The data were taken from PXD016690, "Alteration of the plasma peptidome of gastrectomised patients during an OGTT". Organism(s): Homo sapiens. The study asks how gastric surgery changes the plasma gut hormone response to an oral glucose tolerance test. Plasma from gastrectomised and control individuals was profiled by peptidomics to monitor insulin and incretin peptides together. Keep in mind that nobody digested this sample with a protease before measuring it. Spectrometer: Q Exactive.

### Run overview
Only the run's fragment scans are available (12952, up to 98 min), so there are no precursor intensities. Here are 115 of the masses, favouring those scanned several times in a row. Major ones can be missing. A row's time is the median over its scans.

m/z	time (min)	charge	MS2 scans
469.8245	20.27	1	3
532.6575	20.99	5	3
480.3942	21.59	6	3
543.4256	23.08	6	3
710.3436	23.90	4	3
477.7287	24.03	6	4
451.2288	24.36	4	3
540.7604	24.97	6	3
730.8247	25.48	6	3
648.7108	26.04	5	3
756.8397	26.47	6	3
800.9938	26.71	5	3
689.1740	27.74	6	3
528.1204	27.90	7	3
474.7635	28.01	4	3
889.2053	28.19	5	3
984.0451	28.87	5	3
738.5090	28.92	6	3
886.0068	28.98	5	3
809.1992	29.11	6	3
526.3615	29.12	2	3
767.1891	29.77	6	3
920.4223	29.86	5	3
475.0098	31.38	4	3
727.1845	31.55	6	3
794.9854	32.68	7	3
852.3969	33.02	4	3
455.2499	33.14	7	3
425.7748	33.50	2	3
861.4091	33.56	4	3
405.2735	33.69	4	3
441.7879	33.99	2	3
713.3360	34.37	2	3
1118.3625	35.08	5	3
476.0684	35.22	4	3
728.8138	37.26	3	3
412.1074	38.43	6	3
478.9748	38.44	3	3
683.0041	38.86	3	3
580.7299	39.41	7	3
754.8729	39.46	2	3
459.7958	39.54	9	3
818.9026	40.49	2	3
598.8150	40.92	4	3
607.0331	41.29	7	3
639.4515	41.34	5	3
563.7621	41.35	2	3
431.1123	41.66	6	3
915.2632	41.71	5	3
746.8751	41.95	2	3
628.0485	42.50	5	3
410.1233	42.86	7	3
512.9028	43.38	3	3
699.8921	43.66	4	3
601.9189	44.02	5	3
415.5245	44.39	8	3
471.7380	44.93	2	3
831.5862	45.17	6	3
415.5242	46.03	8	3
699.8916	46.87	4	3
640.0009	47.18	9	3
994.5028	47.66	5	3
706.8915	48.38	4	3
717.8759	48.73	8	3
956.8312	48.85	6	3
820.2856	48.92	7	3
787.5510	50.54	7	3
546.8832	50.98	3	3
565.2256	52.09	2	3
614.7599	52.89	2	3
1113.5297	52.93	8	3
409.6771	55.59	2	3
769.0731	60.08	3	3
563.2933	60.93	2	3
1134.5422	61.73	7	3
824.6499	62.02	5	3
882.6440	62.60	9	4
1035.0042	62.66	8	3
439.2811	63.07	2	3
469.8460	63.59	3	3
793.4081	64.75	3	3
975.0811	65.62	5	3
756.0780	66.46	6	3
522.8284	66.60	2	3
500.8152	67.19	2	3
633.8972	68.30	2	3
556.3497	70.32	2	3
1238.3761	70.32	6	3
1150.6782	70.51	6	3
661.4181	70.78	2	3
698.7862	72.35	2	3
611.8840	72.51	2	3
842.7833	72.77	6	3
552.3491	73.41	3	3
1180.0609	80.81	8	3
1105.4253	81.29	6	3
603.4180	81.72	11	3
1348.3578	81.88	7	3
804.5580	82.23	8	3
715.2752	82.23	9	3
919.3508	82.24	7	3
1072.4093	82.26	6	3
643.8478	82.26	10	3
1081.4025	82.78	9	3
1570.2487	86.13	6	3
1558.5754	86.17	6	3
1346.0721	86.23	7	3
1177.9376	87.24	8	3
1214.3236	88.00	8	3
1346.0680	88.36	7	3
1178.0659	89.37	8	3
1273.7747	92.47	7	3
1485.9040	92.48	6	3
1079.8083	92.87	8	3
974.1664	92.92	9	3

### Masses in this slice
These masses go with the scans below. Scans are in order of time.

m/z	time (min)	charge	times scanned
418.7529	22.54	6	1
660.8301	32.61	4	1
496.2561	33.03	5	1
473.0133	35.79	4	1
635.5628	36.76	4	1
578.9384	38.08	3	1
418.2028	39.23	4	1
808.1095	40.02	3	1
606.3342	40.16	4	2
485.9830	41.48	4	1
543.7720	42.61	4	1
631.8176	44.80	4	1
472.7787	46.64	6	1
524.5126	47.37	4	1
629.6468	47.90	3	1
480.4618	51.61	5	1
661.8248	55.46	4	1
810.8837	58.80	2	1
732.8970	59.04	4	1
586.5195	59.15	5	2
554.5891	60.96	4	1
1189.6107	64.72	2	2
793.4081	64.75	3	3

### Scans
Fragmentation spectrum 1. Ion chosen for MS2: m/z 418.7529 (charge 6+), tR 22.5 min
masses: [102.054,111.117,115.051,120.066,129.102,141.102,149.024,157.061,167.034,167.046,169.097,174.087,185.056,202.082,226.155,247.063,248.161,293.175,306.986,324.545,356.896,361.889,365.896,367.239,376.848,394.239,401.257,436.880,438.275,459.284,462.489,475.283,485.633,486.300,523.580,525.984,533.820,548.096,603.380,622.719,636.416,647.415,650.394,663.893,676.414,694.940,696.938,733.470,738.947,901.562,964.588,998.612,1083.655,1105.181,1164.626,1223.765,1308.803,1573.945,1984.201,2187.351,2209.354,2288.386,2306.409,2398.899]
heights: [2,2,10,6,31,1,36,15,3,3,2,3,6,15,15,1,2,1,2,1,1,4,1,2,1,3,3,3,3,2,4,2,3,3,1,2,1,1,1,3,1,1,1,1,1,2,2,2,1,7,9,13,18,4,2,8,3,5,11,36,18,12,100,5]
Fragment matches:
2306.409,y22
1083.655,y10
2209.354,y21
202.082,b2
226.155,internal PK
2288.386,y22-H2O
1984.201,y19
185.056,b2-NH3
120.066,y1
1573.945,y15
1105.181,y21 2+
361.889,y10 3+
1308.803,y12
174.087,a2
102.054,y1-H2O
475.283,y4
248.161,y2
169.097,internal PA
603.380,y5
738.947,y14 2+
636.416,internal PKPKGK
141.102,internal PA-CO
533.820,y10-NH3 2+
Peptide: SNPPKPKGKPPAPKPASPKKNIKT
Match confidence: 90%
Not ruled out: n/a

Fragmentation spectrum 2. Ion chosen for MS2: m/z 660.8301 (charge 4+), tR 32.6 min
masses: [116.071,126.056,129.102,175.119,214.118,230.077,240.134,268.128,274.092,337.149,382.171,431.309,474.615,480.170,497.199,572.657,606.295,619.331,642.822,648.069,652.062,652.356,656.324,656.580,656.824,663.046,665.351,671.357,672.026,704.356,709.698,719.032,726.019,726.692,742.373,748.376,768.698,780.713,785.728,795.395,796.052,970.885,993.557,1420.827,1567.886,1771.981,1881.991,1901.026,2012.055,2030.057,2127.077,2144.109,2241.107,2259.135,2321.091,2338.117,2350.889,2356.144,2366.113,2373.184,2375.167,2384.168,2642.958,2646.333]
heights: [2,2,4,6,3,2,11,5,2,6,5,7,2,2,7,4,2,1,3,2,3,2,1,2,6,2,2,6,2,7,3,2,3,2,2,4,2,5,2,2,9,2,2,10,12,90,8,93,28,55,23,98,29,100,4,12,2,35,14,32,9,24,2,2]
Fragment matches:
2259.135,y19
2144.109,y18
1901.026,y16
1771.981,y15
2030.057,y17
2356.144,y20-NH3
2373.184,y20
2241.107,y19-H2O
2012.055,y17-H2O
2127.077,y18-NH3
1567.886,y13
2338.117,b21
240.134,a3
1420.827,y12
431.309,y3
497.199,b5
656.824,precursor-NH3 4+ 13C
175.119,y1
268.128,b3
382.171,b4
2321.091,b21-NH3
214.118,internal VN
656.580,precursor-NH3 4+
230.077,internal ND
480.170,b5-NH3
656.324,precursor-H2O 4+
Peptide: [Gln->pyro-Glu]-QGVNDNEEGFFSARGHRPLDKKR
Match confidence: 99%
Not ruled out: n/a

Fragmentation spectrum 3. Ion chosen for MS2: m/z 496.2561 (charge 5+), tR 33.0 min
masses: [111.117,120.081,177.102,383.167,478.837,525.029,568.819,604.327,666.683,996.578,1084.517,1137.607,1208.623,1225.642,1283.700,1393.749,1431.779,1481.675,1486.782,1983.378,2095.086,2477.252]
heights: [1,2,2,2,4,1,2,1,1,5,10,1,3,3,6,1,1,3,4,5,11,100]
Fragment matches:
2477.252,precursor
2095.086,y20
1084.517,b9
996.578,y9
1225.642,y12
1481.675,b14
1208.623,y12-NH3
383.167,b3
666.683,y19 3+
1393.749,y14
604.327,y12-H2O 2+
Peptide: [Gln->pyro-Glu]-QRDPVGRYEPAGGDANRLRRPGG
Match confidence: 60%
Not ruled out: n/a

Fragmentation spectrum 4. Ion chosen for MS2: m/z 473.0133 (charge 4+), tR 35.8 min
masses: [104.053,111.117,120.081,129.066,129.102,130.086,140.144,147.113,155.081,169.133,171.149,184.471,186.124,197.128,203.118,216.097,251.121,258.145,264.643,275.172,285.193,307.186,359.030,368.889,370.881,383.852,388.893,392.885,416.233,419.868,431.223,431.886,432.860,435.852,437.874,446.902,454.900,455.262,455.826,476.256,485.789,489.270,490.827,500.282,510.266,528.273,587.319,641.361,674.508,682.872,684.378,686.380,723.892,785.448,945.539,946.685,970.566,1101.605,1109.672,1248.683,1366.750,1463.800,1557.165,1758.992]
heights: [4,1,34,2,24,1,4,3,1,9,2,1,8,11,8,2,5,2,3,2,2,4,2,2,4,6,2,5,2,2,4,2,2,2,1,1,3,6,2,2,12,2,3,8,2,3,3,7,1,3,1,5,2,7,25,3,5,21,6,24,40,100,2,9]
Fragment matches:
120.081,immonium F
1248.683,y11
129.102,y1-H2O
1101.605,y10
485.789,y9 2+
500.282,a5
641.361,b6
785.448,y7
455.262,y4-H2O
686.380,y6
970.566,y9
104.053,immonium M
431.223,b4
587.319,y5
264.643,b5 2+
528.273,b5
147.113,y1
258.145,y2-NH3
275.172,y2
416.233,internal MGKV
285.193,internal GKV
510.266,b5-H2O
216.097,b2
130.086,y1-NH3
Peptide: NTKSPLFMGKVVNPTQK
Match confidence: 99%
Not ruled out: n/a

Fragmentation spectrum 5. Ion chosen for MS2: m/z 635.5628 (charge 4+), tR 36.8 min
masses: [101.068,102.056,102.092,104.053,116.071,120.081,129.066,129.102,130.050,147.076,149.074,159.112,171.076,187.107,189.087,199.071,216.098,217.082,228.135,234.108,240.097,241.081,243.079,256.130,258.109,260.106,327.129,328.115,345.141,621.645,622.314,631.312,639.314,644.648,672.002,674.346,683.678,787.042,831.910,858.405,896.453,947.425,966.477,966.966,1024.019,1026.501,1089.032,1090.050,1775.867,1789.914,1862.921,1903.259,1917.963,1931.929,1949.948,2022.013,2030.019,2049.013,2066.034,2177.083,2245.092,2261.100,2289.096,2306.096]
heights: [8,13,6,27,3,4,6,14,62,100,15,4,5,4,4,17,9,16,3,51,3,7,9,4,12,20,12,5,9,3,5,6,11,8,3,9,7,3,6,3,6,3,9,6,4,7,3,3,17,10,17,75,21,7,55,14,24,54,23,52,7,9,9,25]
Fragment matches:
147.076,y1
130.050,y1-NH3
1949.948,b18
2049.013,b19
2177.083,b20
234.108,y2
104.053,immonium M
2306.096,b21
260.106,b2
1775.867,b16
1862.921,b17
217.082,y2-NH3
102.056,immonium E
258.109,internal QE
639.314,b11 2+
216.098,y2-H2O
243.079,b2-NH3
966.477,b18-H2O 2+
345.141,y3-H2O
2289.096,b21-NH3
1931.929,b18-H2O
683.678,b19 3+
966.966,b18-NH3 2+
631.312,precursor-NH3 4+
129.066,y1-H2O
831.910,b15 2+
159.112,internal SV-CO
187.107,internal SV
947.425,b8
228.135,internal VQ
1089.032,b20 2+
621.645,b17 3+
240.097,internal QE-H2O
Peptide: MQGYMKHATKTAKDALSSVQESQ
Match confidence: 99%
Not ruled out: n/a

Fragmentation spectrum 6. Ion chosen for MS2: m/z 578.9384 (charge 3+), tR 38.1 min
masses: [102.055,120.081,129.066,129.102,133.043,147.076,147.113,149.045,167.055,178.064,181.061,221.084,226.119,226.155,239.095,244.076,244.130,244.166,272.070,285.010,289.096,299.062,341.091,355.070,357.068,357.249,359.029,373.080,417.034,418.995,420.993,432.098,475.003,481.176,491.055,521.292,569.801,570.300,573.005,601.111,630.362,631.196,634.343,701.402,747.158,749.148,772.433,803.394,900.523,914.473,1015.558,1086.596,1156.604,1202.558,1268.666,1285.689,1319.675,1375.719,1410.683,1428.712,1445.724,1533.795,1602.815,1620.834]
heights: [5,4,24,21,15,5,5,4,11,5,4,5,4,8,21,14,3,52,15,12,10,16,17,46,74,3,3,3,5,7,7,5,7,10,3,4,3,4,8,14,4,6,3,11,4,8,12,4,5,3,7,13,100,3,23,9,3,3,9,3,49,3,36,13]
Fragment matches:
244.166,y2
1445.724,y13
1268.666,y12-NH3
129.102,y1-H2O
272.070,b2-H2O
133.043,immonium C(cam)
1086.596,y10
772.433,y7
701.402,y6
1285.689,y12
226.155,y2-H2O
1015.558,y9
631.196,b5-H2O
147.113,y1
432.098,b3-H2O
102.055,a1
630.362,y5
357.249,y3
634.343,y12-H2O 2+
Peptide: EC[Carbamidomethyl]C[Carbamidomethyl]QAADKAAC[Carbamidomethyl]LLPK
Match confidence: 99%
Not ruled out: n/a

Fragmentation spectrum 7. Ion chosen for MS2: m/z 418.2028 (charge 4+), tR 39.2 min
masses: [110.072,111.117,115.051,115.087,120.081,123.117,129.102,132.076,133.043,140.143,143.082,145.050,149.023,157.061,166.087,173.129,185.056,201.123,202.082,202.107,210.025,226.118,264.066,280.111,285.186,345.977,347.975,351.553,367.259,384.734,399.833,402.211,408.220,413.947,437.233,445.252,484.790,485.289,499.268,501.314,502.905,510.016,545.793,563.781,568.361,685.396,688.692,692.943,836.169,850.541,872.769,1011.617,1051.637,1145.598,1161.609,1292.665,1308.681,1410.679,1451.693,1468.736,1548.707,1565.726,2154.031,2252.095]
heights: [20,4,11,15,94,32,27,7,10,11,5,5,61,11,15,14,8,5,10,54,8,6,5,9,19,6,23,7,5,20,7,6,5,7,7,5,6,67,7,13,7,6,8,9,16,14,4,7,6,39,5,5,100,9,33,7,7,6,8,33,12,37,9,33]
Fragment matches:
120.081,immonium F
1565.726,y12-NH3
1161.609,y9
1468.736,y11
110.072,immonium H
166.087,y1
202.082,b2
133.043,immonium C(cam)
185.056,b2-NH3
1451.693,y11-NH3
545.793,y8 2+
413.947,precursor-NH3 4+
1308.681,y10
408.220,y3
Peptide: SNC[Carbamidomethyl]FAIRHFENKF
Match confidence: 99%
Not ruled out: n/a

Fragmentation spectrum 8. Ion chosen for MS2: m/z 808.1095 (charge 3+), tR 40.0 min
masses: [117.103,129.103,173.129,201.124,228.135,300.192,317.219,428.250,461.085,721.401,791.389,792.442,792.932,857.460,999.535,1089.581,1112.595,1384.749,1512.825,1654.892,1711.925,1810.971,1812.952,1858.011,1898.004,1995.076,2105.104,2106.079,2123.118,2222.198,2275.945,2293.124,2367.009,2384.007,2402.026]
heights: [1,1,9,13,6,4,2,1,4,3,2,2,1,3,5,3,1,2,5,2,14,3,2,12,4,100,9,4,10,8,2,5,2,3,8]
Fragment matches:
1995.076,y20
1711.925,y17
201.124,b2
2123.118,y21
173.129,a2
2105.104,y21-H2O
2222.198,y22
228.135,internal VQ
999.535,b21 2+
1512.825,y14
2106.079,y21-NH3
300.192,b3
1898.004,y19
721.401,y13 2+
1089.581,y9
1810.971,y18
1654.892,y16
792.442,y15 2+
1384.749,y12
428.250,b4
Peptide: TVVQPSVGAAAGPVVPPC[Carbamidomethyl]PGRIRH
Match confidence: 99%
Not ruled out: n/a

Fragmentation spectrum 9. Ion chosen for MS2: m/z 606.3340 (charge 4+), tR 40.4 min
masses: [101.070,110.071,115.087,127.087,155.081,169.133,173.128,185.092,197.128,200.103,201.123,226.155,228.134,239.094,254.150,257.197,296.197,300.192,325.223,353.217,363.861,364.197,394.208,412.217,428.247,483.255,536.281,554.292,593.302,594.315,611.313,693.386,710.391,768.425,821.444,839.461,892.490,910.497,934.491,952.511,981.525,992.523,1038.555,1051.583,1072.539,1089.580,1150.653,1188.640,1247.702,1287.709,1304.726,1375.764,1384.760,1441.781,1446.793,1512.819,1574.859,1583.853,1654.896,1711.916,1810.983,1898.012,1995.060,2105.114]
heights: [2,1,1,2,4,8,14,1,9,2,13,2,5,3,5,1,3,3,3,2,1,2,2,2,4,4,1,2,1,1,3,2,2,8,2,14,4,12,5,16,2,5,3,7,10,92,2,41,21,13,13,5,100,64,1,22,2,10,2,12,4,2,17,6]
The same neutral mass as scan 8, in a different charge state and at about the same time. Recurring here: scan 8's y9, y12, y14, y16, y17, y18, y19 and y20.
Fragment matches:
1384.760,y12
1089.580,y9
1441.781,y13
1188.640,y10
1512.819,y14
1995.060,y20
839.461,b9
173.128,a2
201.123,b2
1287.709,y11
910.497,b10
1711.916,y17
1583.853,y15
1072.539,y9-NH3
197.128,internal PV
768.425,b8
169.133,internal PV-CO
2105.114,y21-H2O
992.523,y8
228.134,internal VQ
254.150,internal GPV
428.247,b4
483.255,internal PSVGAA
1810.983,y18
892.490,b10-H2O
155.081,internal GP
296.197,internal PVV
300.192,b3
1038.555,b12
693.386,b7-H2O
821.444,b9-H2O
1654.896,y16
353.217,internal GPVV
101.070,immonium Q
412.217,internal VQPS
200.103,internal GAA
1898.012,y19
127.087,internal GP-CO
110.071,immonium H
185.092,internal PS
363.861,y9 3+
Peptide: TVVQPSVGAAAGPVVPPC[Carbamidomethyl]PGRIRH
Match confidence: 99%
Not ruled out: n/a

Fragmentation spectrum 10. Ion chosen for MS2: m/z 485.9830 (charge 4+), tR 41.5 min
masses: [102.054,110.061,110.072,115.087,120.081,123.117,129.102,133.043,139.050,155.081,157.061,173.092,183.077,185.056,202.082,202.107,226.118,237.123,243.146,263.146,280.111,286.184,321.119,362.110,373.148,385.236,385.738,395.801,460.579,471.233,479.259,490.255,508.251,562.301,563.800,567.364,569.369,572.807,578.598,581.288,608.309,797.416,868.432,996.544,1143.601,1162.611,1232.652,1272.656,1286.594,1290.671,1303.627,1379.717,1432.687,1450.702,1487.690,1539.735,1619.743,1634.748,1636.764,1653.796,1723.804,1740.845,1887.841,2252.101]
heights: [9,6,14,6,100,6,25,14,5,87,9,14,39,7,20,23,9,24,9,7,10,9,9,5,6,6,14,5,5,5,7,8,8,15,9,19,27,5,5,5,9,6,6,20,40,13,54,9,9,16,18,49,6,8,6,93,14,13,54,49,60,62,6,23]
Fragment matches:
120.081,immonium F
1539.735,y12
1740.845,y14
1723.804,y14-NH3
1232.652,y10
1636.764,y13-NH3
1379.717,y11
1653.796,y13
1143.601,y9-H2O
183.077,b2-H2O
237.123,y2
202.082,internal SN
110.072,immonium H
173.092,a2
133.043,immonium C(cam)
608.309,y5
243.146,internal NK
102.054,a1
479.259,y4
460.579,y11 3+
572.807,y9-NH3 2+
362.110,internal SNC[Carbamidomethyl]
Peptide: EASNC[Carbamidomethyl]FAIRHFENKFA
Match confidence: 99%
Not ruled out: n/a

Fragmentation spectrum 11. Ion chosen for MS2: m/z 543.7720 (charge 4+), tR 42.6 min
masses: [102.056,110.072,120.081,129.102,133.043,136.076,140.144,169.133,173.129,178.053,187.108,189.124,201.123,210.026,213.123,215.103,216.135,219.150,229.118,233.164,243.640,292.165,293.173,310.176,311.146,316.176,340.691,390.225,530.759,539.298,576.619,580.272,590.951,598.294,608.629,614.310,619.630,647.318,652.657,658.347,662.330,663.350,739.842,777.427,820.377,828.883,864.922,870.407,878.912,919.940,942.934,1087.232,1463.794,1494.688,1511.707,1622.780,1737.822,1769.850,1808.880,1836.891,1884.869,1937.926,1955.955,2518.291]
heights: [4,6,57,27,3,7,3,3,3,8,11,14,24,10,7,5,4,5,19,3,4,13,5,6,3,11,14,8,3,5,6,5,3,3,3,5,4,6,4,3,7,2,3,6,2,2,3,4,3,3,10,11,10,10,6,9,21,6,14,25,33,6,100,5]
Fragment matches:
120.081,immonium F
1836.891,b16
201.123,a2
1737.822,b15
229.118,b2
189.124,y2
1808.880,a16
1494.688,b13
1622.780,b14
136.076,immonium Y
102.056,immonium E
864.922,y15 2+
530.759,b9 2+
658.347,b6
133.043,immonium C(cam)
Peptide: VESKDVC[Carbamidomethyl]KNYAEAKDVFLG
Match confidence: 99%
Not ruled out: n/a

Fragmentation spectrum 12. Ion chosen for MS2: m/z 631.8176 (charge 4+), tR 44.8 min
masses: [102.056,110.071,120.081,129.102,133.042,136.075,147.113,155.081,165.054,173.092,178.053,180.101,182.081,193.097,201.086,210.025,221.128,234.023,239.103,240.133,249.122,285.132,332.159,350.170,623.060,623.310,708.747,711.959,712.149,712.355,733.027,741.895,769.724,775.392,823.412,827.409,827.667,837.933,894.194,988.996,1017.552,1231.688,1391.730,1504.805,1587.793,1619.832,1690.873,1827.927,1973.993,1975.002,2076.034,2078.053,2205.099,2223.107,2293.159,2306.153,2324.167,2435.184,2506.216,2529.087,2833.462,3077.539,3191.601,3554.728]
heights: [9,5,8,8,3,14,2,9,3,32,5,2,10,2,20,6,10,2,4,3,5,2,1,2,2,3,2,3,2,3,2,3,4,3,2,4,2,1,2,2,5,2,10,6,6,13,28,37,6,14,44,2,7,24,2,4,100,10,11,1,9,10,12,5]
Fragment matches:
2324.167,y19
2076.034,y17
1827.927,y15
173.092,a2
1690.873,y14
2223.107,y18
201.086,b2
1975.002,y16
1619.832,y13
221.128,internal TF-CO
2435.184,y20-H2O
1391.730,y11
102.056,immonium E
129.102,y1-H2O
120.081,immonium F
2205.099,y18-H2O
1504.805,y12
249.122,internal TF
110.071,immonium H
1017.552,y8
2306.153,y19-H2O
133.042,immonium C(cam)
775.392,y19 3+
147.113,y1
1231.688,y10
350.170,internal TFT
285.132,internal FH
332.159,internal TFT-H2O
Peptide: AETFTFHADIC[Carbamidomethyl]TLSEKERQIK
Match confidence: 99%
Not ruled out: n/a

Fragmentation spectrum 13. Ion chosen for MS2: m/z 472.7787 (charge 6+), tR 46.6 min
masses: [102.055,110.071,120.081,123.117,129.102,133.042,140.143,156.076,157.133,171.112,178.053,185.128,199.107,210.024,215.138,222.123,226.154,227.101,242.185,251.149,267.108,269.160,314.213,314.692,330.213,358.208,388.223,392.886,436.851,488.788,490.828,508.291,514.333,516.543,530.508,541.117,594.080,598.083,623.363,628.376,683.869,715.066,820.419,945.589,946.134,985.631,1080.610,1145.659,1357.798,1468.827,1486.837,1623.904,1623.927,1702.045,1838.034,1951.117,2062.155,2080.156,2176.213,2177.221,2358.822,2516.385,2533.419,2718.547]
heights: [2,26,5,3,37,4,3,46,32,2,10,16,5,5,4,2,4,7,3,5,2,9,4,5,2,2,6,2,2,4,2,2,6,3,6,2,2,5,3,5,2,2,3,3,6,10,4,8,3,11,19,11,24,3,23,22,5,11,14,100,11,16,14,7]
Fragment matches:
2177.221,y18
156.076,y1
157.133,a2
110.071,immonium H
1838.034,y15
1951.117,y16
1486.837,y12
185.128,b2
2516.385,y21-H2O
1623.904,y13
2080.156,y17
1468.827,y12-H2O
985.631,y8
269.160,y2
1145.659,y9
227.101,internal PE
2718.547,y23
251.149,y2-H2O
199.107,internal TP
2062.155,y17-H2O
215.138,internal LT
1080.610,y18-NH3 2+
133.042,immonium C(cam)
226.154,internal PK
488.788,b9-H2O 2+
242.185,internal IK
1357.798,y11
171.112,internal TP-CO
358.208,internal KQT
267.108,internal HE
102.055,immonium E
Peptide: IAIKQTPELTLHEIVC[Carbamidomethyl]PKKLHILH
Match confidence: 99%
Not ruled out: n/a

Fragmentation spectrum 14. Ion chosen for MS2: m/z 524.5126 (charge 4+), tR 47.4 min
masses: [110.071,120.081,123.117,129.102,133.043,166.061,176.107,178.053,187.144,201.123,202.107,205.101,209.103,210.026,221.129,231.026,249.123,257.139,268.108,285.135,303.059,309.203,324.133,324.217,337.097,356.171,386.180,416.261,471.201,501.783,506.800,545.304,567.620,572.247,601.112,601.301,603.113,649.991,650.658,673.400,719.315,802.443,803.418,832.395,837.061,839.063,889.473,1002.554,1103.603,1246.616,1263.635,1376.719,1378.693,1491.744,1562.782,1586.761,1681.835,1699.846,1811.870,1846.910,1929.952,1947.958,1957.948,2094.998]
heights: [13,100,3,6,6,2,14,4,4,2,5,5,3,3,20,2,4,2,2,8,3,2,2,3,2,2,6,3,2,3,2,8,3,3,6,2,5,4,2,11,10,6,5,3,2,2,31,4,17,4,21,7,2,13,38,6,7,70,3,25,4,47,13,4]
Fragment matches:
120.081,immonium F
1699.846,y14
1947.958,y16
1562.782,y13
889.473,y7
1846.910,y15
1263.635,y10
221.129,a2
1103.603,y9
110.071,immonium H
1491.744,y12
673.400,y5
719.315,b6
285.135,internal FH
545.304,y4
1681.835,y14-H2O
1376.719,y11
386.180,internal TFH
133.043,immonium C(cam)
802.443,y6
1246.616,y10-NH3
649.991,y16 3+
1929.952,y16-H2O
249.123,b2
1002.554,y8
501.783,y8 2+
416.261,y3
832.395,b7
209.103,internal HA
471.201,internal FHAD
257.139,internal FH-CO
356.171,internal FHA
324.133,internal HAD
201.123,internal LS
Peptide: FTFHADIC[Carbamidomethyl]TLSEKERQI
Match confidence: 99%
Not ruled out: n/a

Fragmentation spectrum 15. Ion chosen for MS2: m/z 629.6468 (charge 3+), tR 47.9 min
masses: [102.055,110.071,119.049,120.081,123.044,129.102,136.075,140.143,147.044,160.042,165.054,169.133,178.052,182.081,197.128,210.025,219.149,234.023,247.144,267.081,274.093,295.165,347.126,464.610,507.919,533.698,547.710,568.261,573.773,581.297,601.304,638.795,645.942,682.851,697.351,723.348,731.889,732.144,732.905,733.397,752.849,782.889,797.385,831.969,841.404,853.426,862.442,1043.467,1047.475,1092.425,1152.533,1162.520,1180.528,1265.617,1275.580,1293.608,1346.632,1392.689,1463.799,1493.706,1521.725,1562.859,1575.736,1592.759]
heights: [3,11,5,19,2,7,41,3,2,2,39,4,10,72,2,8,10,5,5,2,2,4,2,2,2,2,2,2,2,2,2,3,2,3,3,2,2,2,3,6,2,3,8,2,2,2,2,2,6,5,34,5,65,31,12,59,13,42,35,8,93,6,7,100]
Fragment matches:
1592.759,b14
1521.725,b13
182.081,y1
1180.528,b10
1293.608,b11
1392.689,b12
136.075,immonium Y
1152.533,a10
1265.617,a11
120.081,immonium F
110.071,immonium H
219.149,a2
1575.736,b14-NH3
1162.520,b10-H2O
247.144,b2
295.165,y2
102.055,immonium E
638.795,b11-NH3 2+
752.849,b13-NH3 2+
1043.467,b9
853.426,b15 2+
Peptide: FVNQHLC[Carbamidomethyl]GSHLVEALY
Match confidence: 99%
Not ruled out: n/a

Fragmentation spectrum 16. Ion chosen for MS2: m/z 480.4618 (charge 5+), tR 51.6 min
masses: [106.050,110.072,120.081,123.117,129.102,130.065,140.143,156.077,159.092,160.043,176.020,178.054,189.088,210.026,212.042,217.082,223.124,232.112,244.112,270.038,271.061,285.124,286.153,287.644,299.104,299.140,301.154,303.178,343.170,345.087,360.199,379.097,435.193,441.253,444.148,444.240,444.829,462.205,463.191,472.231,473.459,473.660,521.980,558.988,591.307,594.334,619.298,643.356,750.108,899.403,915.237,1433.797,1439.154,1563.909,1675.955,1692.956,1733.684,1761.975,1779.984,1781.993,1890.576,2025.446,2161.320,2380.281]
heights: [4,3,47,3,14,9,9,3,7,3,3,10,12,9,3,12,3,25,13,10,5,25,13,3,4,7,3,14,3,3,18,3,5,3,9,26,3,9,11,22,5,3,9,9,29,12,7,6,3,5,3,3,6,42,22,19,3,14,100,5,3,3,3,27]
Fragment matches:
1779.984,y15
120.081,immonium F
1563.909,y13
591.307,a4
444.240,a3
472.231,b3
1675.955,y14-NH3
1692.956,y14
1761.975,y15-H2O
286.153,b2
189.088,internal SE-CO
217.082,internal SE
521.980,y13 3+
619.298,b4
159.092,immonium W
106.050,y1
301.154,b4-H2O 2+
Peptide: REWFSETFQKVKEKLKIDS
Match confidence: 90%
Not ruled out: n/a

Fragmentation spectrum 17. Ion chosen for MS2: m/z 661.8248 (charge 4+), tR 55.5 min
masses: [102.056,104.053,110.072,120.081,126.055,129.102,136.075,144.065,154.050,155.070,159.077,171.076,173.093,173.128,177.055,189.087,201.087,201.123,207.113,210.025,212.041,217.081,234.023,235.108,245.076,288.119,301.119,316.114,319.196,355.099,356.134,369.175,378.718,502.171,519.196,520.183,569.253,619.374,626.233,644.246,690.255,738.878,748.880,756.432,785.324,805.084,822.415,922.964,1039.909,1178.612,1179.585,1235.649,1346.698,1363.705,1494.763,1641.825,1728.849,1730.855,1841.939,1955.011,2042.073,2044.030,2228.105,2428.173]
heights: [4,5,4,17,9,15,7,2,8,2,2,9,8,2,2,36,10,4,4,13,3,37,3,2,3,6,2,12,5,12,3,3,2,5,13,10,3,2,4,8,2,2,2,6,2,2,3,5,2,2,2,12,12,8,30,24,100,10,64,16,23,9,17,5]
Fragment matches:
1728.849,y15
1841.939,y16
217.081,b2
189.087,a2
1494.763,y13
1641.825,y14
2042.073,y18
120.081,immonium F
2228.105,y20
1955.011,y17
129.102,y1-H2O
1346.698,y12-NH3
1235.649,y11
316.114,internal AED
201.087,internal EA
1363.705,y12
173.093,internal AT
136.075,immonium Y
756.432,y7
288.119,b3
2428.173,y22
319.196,y3
104.053,immonium M
110.072,immonium H
102.056,immonium E
201.123,y2-NH3
207.113,internal SF-CO
245.076,internal ED
785.324,b8-H2O
235.108,internal SF
738.878,y13-H2O 2+
690.255,b7
378.718,y7 2+
619.374,y6
1178.612,y10
159.077,internal AS
Peptide: SEAEDASLLSFMQGYMKHATKTAK
Match confidence: 99%
Not ruled out: n/a

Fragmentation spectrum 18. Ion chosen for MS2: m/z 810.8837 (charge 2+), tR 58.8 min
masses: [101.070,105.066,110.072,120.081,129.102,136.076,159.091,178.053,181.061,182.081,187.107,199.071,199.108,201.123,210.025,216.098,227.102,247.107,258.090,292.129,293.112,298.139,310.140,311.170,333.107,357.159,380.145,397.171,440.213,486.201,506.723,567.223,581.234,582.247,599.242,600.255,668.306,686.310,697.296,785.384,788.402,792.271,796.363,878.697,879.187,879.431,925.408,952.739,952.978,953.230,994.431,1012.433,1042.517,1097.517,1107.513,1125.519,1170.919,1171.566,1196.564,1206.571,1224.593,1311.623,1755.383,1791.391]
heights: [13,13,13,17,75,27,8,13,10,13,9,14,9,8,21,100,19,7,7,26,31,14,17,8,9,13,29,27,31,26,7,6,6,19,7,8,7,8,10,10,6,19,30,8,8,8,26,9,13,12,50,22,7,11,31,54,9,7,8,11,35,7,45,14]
Fragment matches:
216.098,internal SQ
1125.519,b10
994.431,b9-H2O
1224.593,b11
440.213,b4
293.112,y2-NH3
1107.513,b10-H2O
796.363,b7
380.145,y3-NH3
397.171,y3
136.076,immonium Y
925.408,b8
292.129,y2-H2O
486.201,internal EPC[Carbamidomethyl]V
1012.433,b9
227.102,internal EP
310.140,y2
357.159,internal PC[Carbamidomethyl]V
101.070,immonium Q
182.081,y1
1206.571,b11-H2O
697.296,b6
187.107,internal VS
199.108,internal EP-CO
311.170,b3
201.123,internal SL
258.090,internal PC[Carbamidomethyl]
1311.623,b12
506.723,b9 2+
Peptide: [Gln->pyro-Glu]-QAKEPC[Carbamidomethyl]VESLVSQY
Match confidence: 99%
Not ruled out: n/a

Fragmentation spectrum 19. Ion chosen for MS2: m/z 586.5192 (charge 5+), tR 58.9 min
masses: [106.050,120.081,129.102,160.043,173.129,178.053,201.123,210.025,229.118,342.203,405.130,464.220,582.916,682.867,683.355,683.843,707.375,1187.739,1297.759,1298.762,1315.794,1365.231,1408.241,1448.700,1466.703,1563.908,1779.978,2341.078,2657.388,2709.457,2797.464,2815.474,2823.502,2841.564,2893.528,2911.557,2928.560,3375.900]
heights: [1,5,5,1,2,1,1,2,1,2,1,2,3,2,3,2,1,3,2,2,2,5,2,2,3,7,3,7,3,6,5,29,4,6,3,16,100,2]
Relative to scan 16, the neutral mass is about 530.29 Da heavier. Recurring here: scan 16's y1, y13 and y15.
Fragment matches:
2928.560,precursor
2815.474,y23
1563.908,y13
2797.464,y23-H2O
120.081,immonium F
2823.502,b23
582.916,precursor-H2O 5+
2657.388,y21
1466.703,b12
1187.739,y10
1779.978,y15
1315.794,y11
1448.700,b12-H2O
1298.762,y11-NH3
1408.241,y23 2+
173.129,a2
201.123,b2
106.050,y1
Peptide: LSAKMREWFSETFQKVKEKLKIDS
Match confidence: 90%
Not ruled out: n/a

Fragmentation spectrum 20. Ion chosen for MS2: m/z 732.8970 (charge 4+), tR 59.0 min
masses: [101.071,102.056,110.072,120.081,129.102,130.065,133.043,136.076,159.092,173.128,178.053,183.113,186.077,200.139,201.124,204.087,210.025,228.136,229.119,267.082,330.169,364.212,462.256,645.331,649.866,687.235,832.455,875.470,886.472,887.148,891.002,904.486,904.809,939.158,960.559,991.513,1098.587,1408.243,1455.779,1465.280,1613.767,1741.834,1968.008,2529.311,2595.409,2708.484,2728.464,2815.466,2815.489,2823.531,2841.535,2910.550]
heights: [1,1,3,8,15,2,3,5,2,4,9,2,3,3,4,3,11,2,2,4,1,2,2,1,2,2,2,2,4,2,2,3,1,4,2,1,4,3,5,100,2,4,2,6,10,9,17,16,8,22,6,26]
Same neutral mass as scan 19, at another charge and at about the same time. The peaks in common include scan 19's b2, b23, y23 and y23 2+.
Fragment matches:
2823.531,b23
2728.464,y22
2595.409,b21
2708.484,b22
120.081,immonium F
2815.489,y23
2529.311,y20
201.124,b2
173.128,a2
939.158,y23 3+
1741.834,b14
886.472,y21 3+
1408.243,y23 2+
960.559,y8
159.092,immonium W
183.113,b2-H2O
1613.767,b13
462.256,y4
102.056,immonium E
101.071,immonium Q
Peptide: LSAKMREWFSETFQKVKEKLKIDS
Match confidence: 90%
Not ruled out: n/a

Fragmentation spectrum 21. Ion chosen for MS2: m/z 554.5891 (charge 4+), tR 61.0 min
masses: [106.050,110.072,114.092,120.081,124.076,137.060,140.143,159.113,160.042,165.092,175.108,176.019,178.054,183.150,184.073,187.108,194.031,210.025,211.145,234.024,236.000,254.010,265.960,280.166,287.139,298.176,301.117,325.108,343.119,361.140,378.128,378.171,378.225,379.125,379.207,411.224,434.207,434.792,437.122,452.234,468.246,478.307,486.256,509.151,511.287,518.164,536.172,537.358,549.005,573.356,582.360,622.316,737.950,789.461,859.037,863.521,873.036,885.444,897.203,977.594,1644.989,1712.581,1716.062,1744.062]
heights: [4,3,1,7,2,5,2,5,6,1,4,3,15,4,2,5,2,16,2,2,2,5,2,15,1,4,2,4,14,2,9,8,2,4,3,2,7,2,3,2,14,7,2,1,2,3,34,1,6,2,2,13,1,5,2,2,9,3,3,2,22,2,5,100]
Fragment matches:
1744.062,b16
1644.989,b15
280.166,internal PLS-H2O
478.307,b8 2+
120.081,immonium F
549.005,b15 3+
1716.062,a16
298.176,internal PLS
175.108,y2
110.072,immonium H
863.521,b16-H2O 2+
434.792,b7 2+
737.950,b13 2+
Peptide: KPRLLLFSPSVVHLGVPLSVG
Match confidence: 90%
Not ruled out: n/a

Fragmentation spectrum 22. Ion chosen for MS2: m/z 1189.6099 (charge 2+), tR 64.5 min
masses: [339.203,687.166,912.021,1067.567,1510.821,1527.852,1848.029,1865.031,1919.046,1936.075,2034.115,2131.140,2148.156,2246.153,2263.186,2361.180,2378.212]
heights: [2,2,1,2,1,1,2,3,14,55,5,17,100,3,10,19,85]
Fragment matches:
2148.156,y19
2378.212,precursor
1936.075,y17
2131.140,y19-NH3
1919.046,y17-NH3
2263.186,y20
1865.031,y16
2246.153,b20
339.203,internal PLQ
Peptide: DDPDAPLQPVTPLQLFEGRRN
Match confidence: 90%
Not ruled out: n/a

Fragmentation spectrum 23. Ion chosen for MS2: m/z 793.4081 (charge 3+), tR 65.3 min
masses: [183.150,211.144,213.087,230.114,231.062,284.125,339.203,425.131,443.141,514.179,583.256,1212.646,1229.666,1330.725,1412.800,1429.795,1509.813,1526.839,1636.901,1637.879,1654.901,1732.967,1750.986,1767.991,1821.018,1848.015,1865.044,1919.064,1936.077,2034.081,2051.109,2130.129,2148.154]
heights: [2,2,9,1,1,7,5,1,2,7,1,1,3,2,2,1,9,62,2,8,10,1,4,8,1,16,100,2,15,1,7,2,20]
Same neutral mass as scan 22, in a different charge state. Shared peaks include scan 22's y16, y17 and y19.
Fragment matches:
1865.044,y16
1526.839,y13
2148.154,y19
1848.015,y16-NH3
1936.077,y17
1654.901,y14
213.087,internal DP
1509.813,y13-NH3
1767.991,y15
1637.879,y14-NH3
284.125,internal PDA
514.179,b5
2051.109,y18
339.203,internal PLQ
1229.666,y10
1636.901,y14-H2O
443.141,b4
183.150,internal PL-CO
1330.725,y11
211.144,internal PL
1919.064,y17-NH3
425.131,b4-H2O
2034.081,y18-NH3
1429.795,y12
231.062,b2
1212.646,y10-NH3
Peptide: DDPDAPLQPVTPLQLFEGRRN
Match confidence: 99%
Not ruled out: n/a

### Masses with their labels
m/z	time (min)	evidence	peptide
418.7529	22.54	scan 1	SNPPKPKGKPPAPKPASPKKNIKT
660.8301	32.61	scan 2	[Gln->pyro-Glu]-QGVNDNEEGFFSARGHRPLDKKR
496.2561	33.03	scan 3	[Gln->pyro-Glu]-QRDPVGRYEPAGGDANRLRRPGG (uncertain)
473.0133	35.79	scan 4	NTKSPLFMGKVVNPTQK
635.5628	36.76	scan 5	MQGYMKHATKTAKDALSSVQESQ
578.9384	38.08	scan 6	EC[Carbamidomethyl]C[Carbamidomethyl]QAADKAAC[Carbamidomethyl]LLPK
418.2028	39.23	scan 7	SNC[Carbamidomethyl]FAIRHFENKF
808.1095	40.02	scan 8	TVVQPSVGAAAGPVVPPC[Carbamidomethyl]PGRIRH
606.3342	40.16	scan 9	TVVQPSVGAAAGPVVPPC[Carbamidomethyl]PGRIRH
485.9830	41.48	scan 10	EASNC[Carbamidomethyl]FAIRHFENKFA
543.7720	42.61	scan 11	VESKDVC[Carbamidomethyl]KNYAEAKDVFLG
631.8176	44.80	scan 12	AETFTFHADIC[Carbamidomethyl]TLSEKERQIK
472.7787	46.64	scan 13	IAIKQTPELTLHEIVC[Carbamidomethyl]PKKLHILH
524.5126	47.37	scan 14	FTFHADIC[Carbamidomethyl]TLSEKERQI
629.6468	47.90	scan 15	FVNQHLC[Carbamidomethyl]GSHLVEALY
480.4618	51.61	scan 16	REWFSETFQKVKEKLKIDS
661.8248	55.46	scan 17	SEAEDASLLSFMQGYMKHATKTAK
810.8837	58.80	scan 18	[Gln->pyro-Glu]-QAKEPC[Carbamidomethyl]VESLVSQY
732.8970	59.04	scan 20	LSAKMREWFSETFQKVKEKLKIDS
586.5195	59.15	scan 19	LSAKMREWFSETFQKVKEKLKIDS
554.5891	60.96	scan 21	KPRLLLFSPSVVHLGVPLSVG
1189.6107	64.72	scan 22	DDPDAPLQPVTPLQLFEGRRN
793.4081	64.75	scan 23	DDPDAPLQPVTPLQLFEGRRN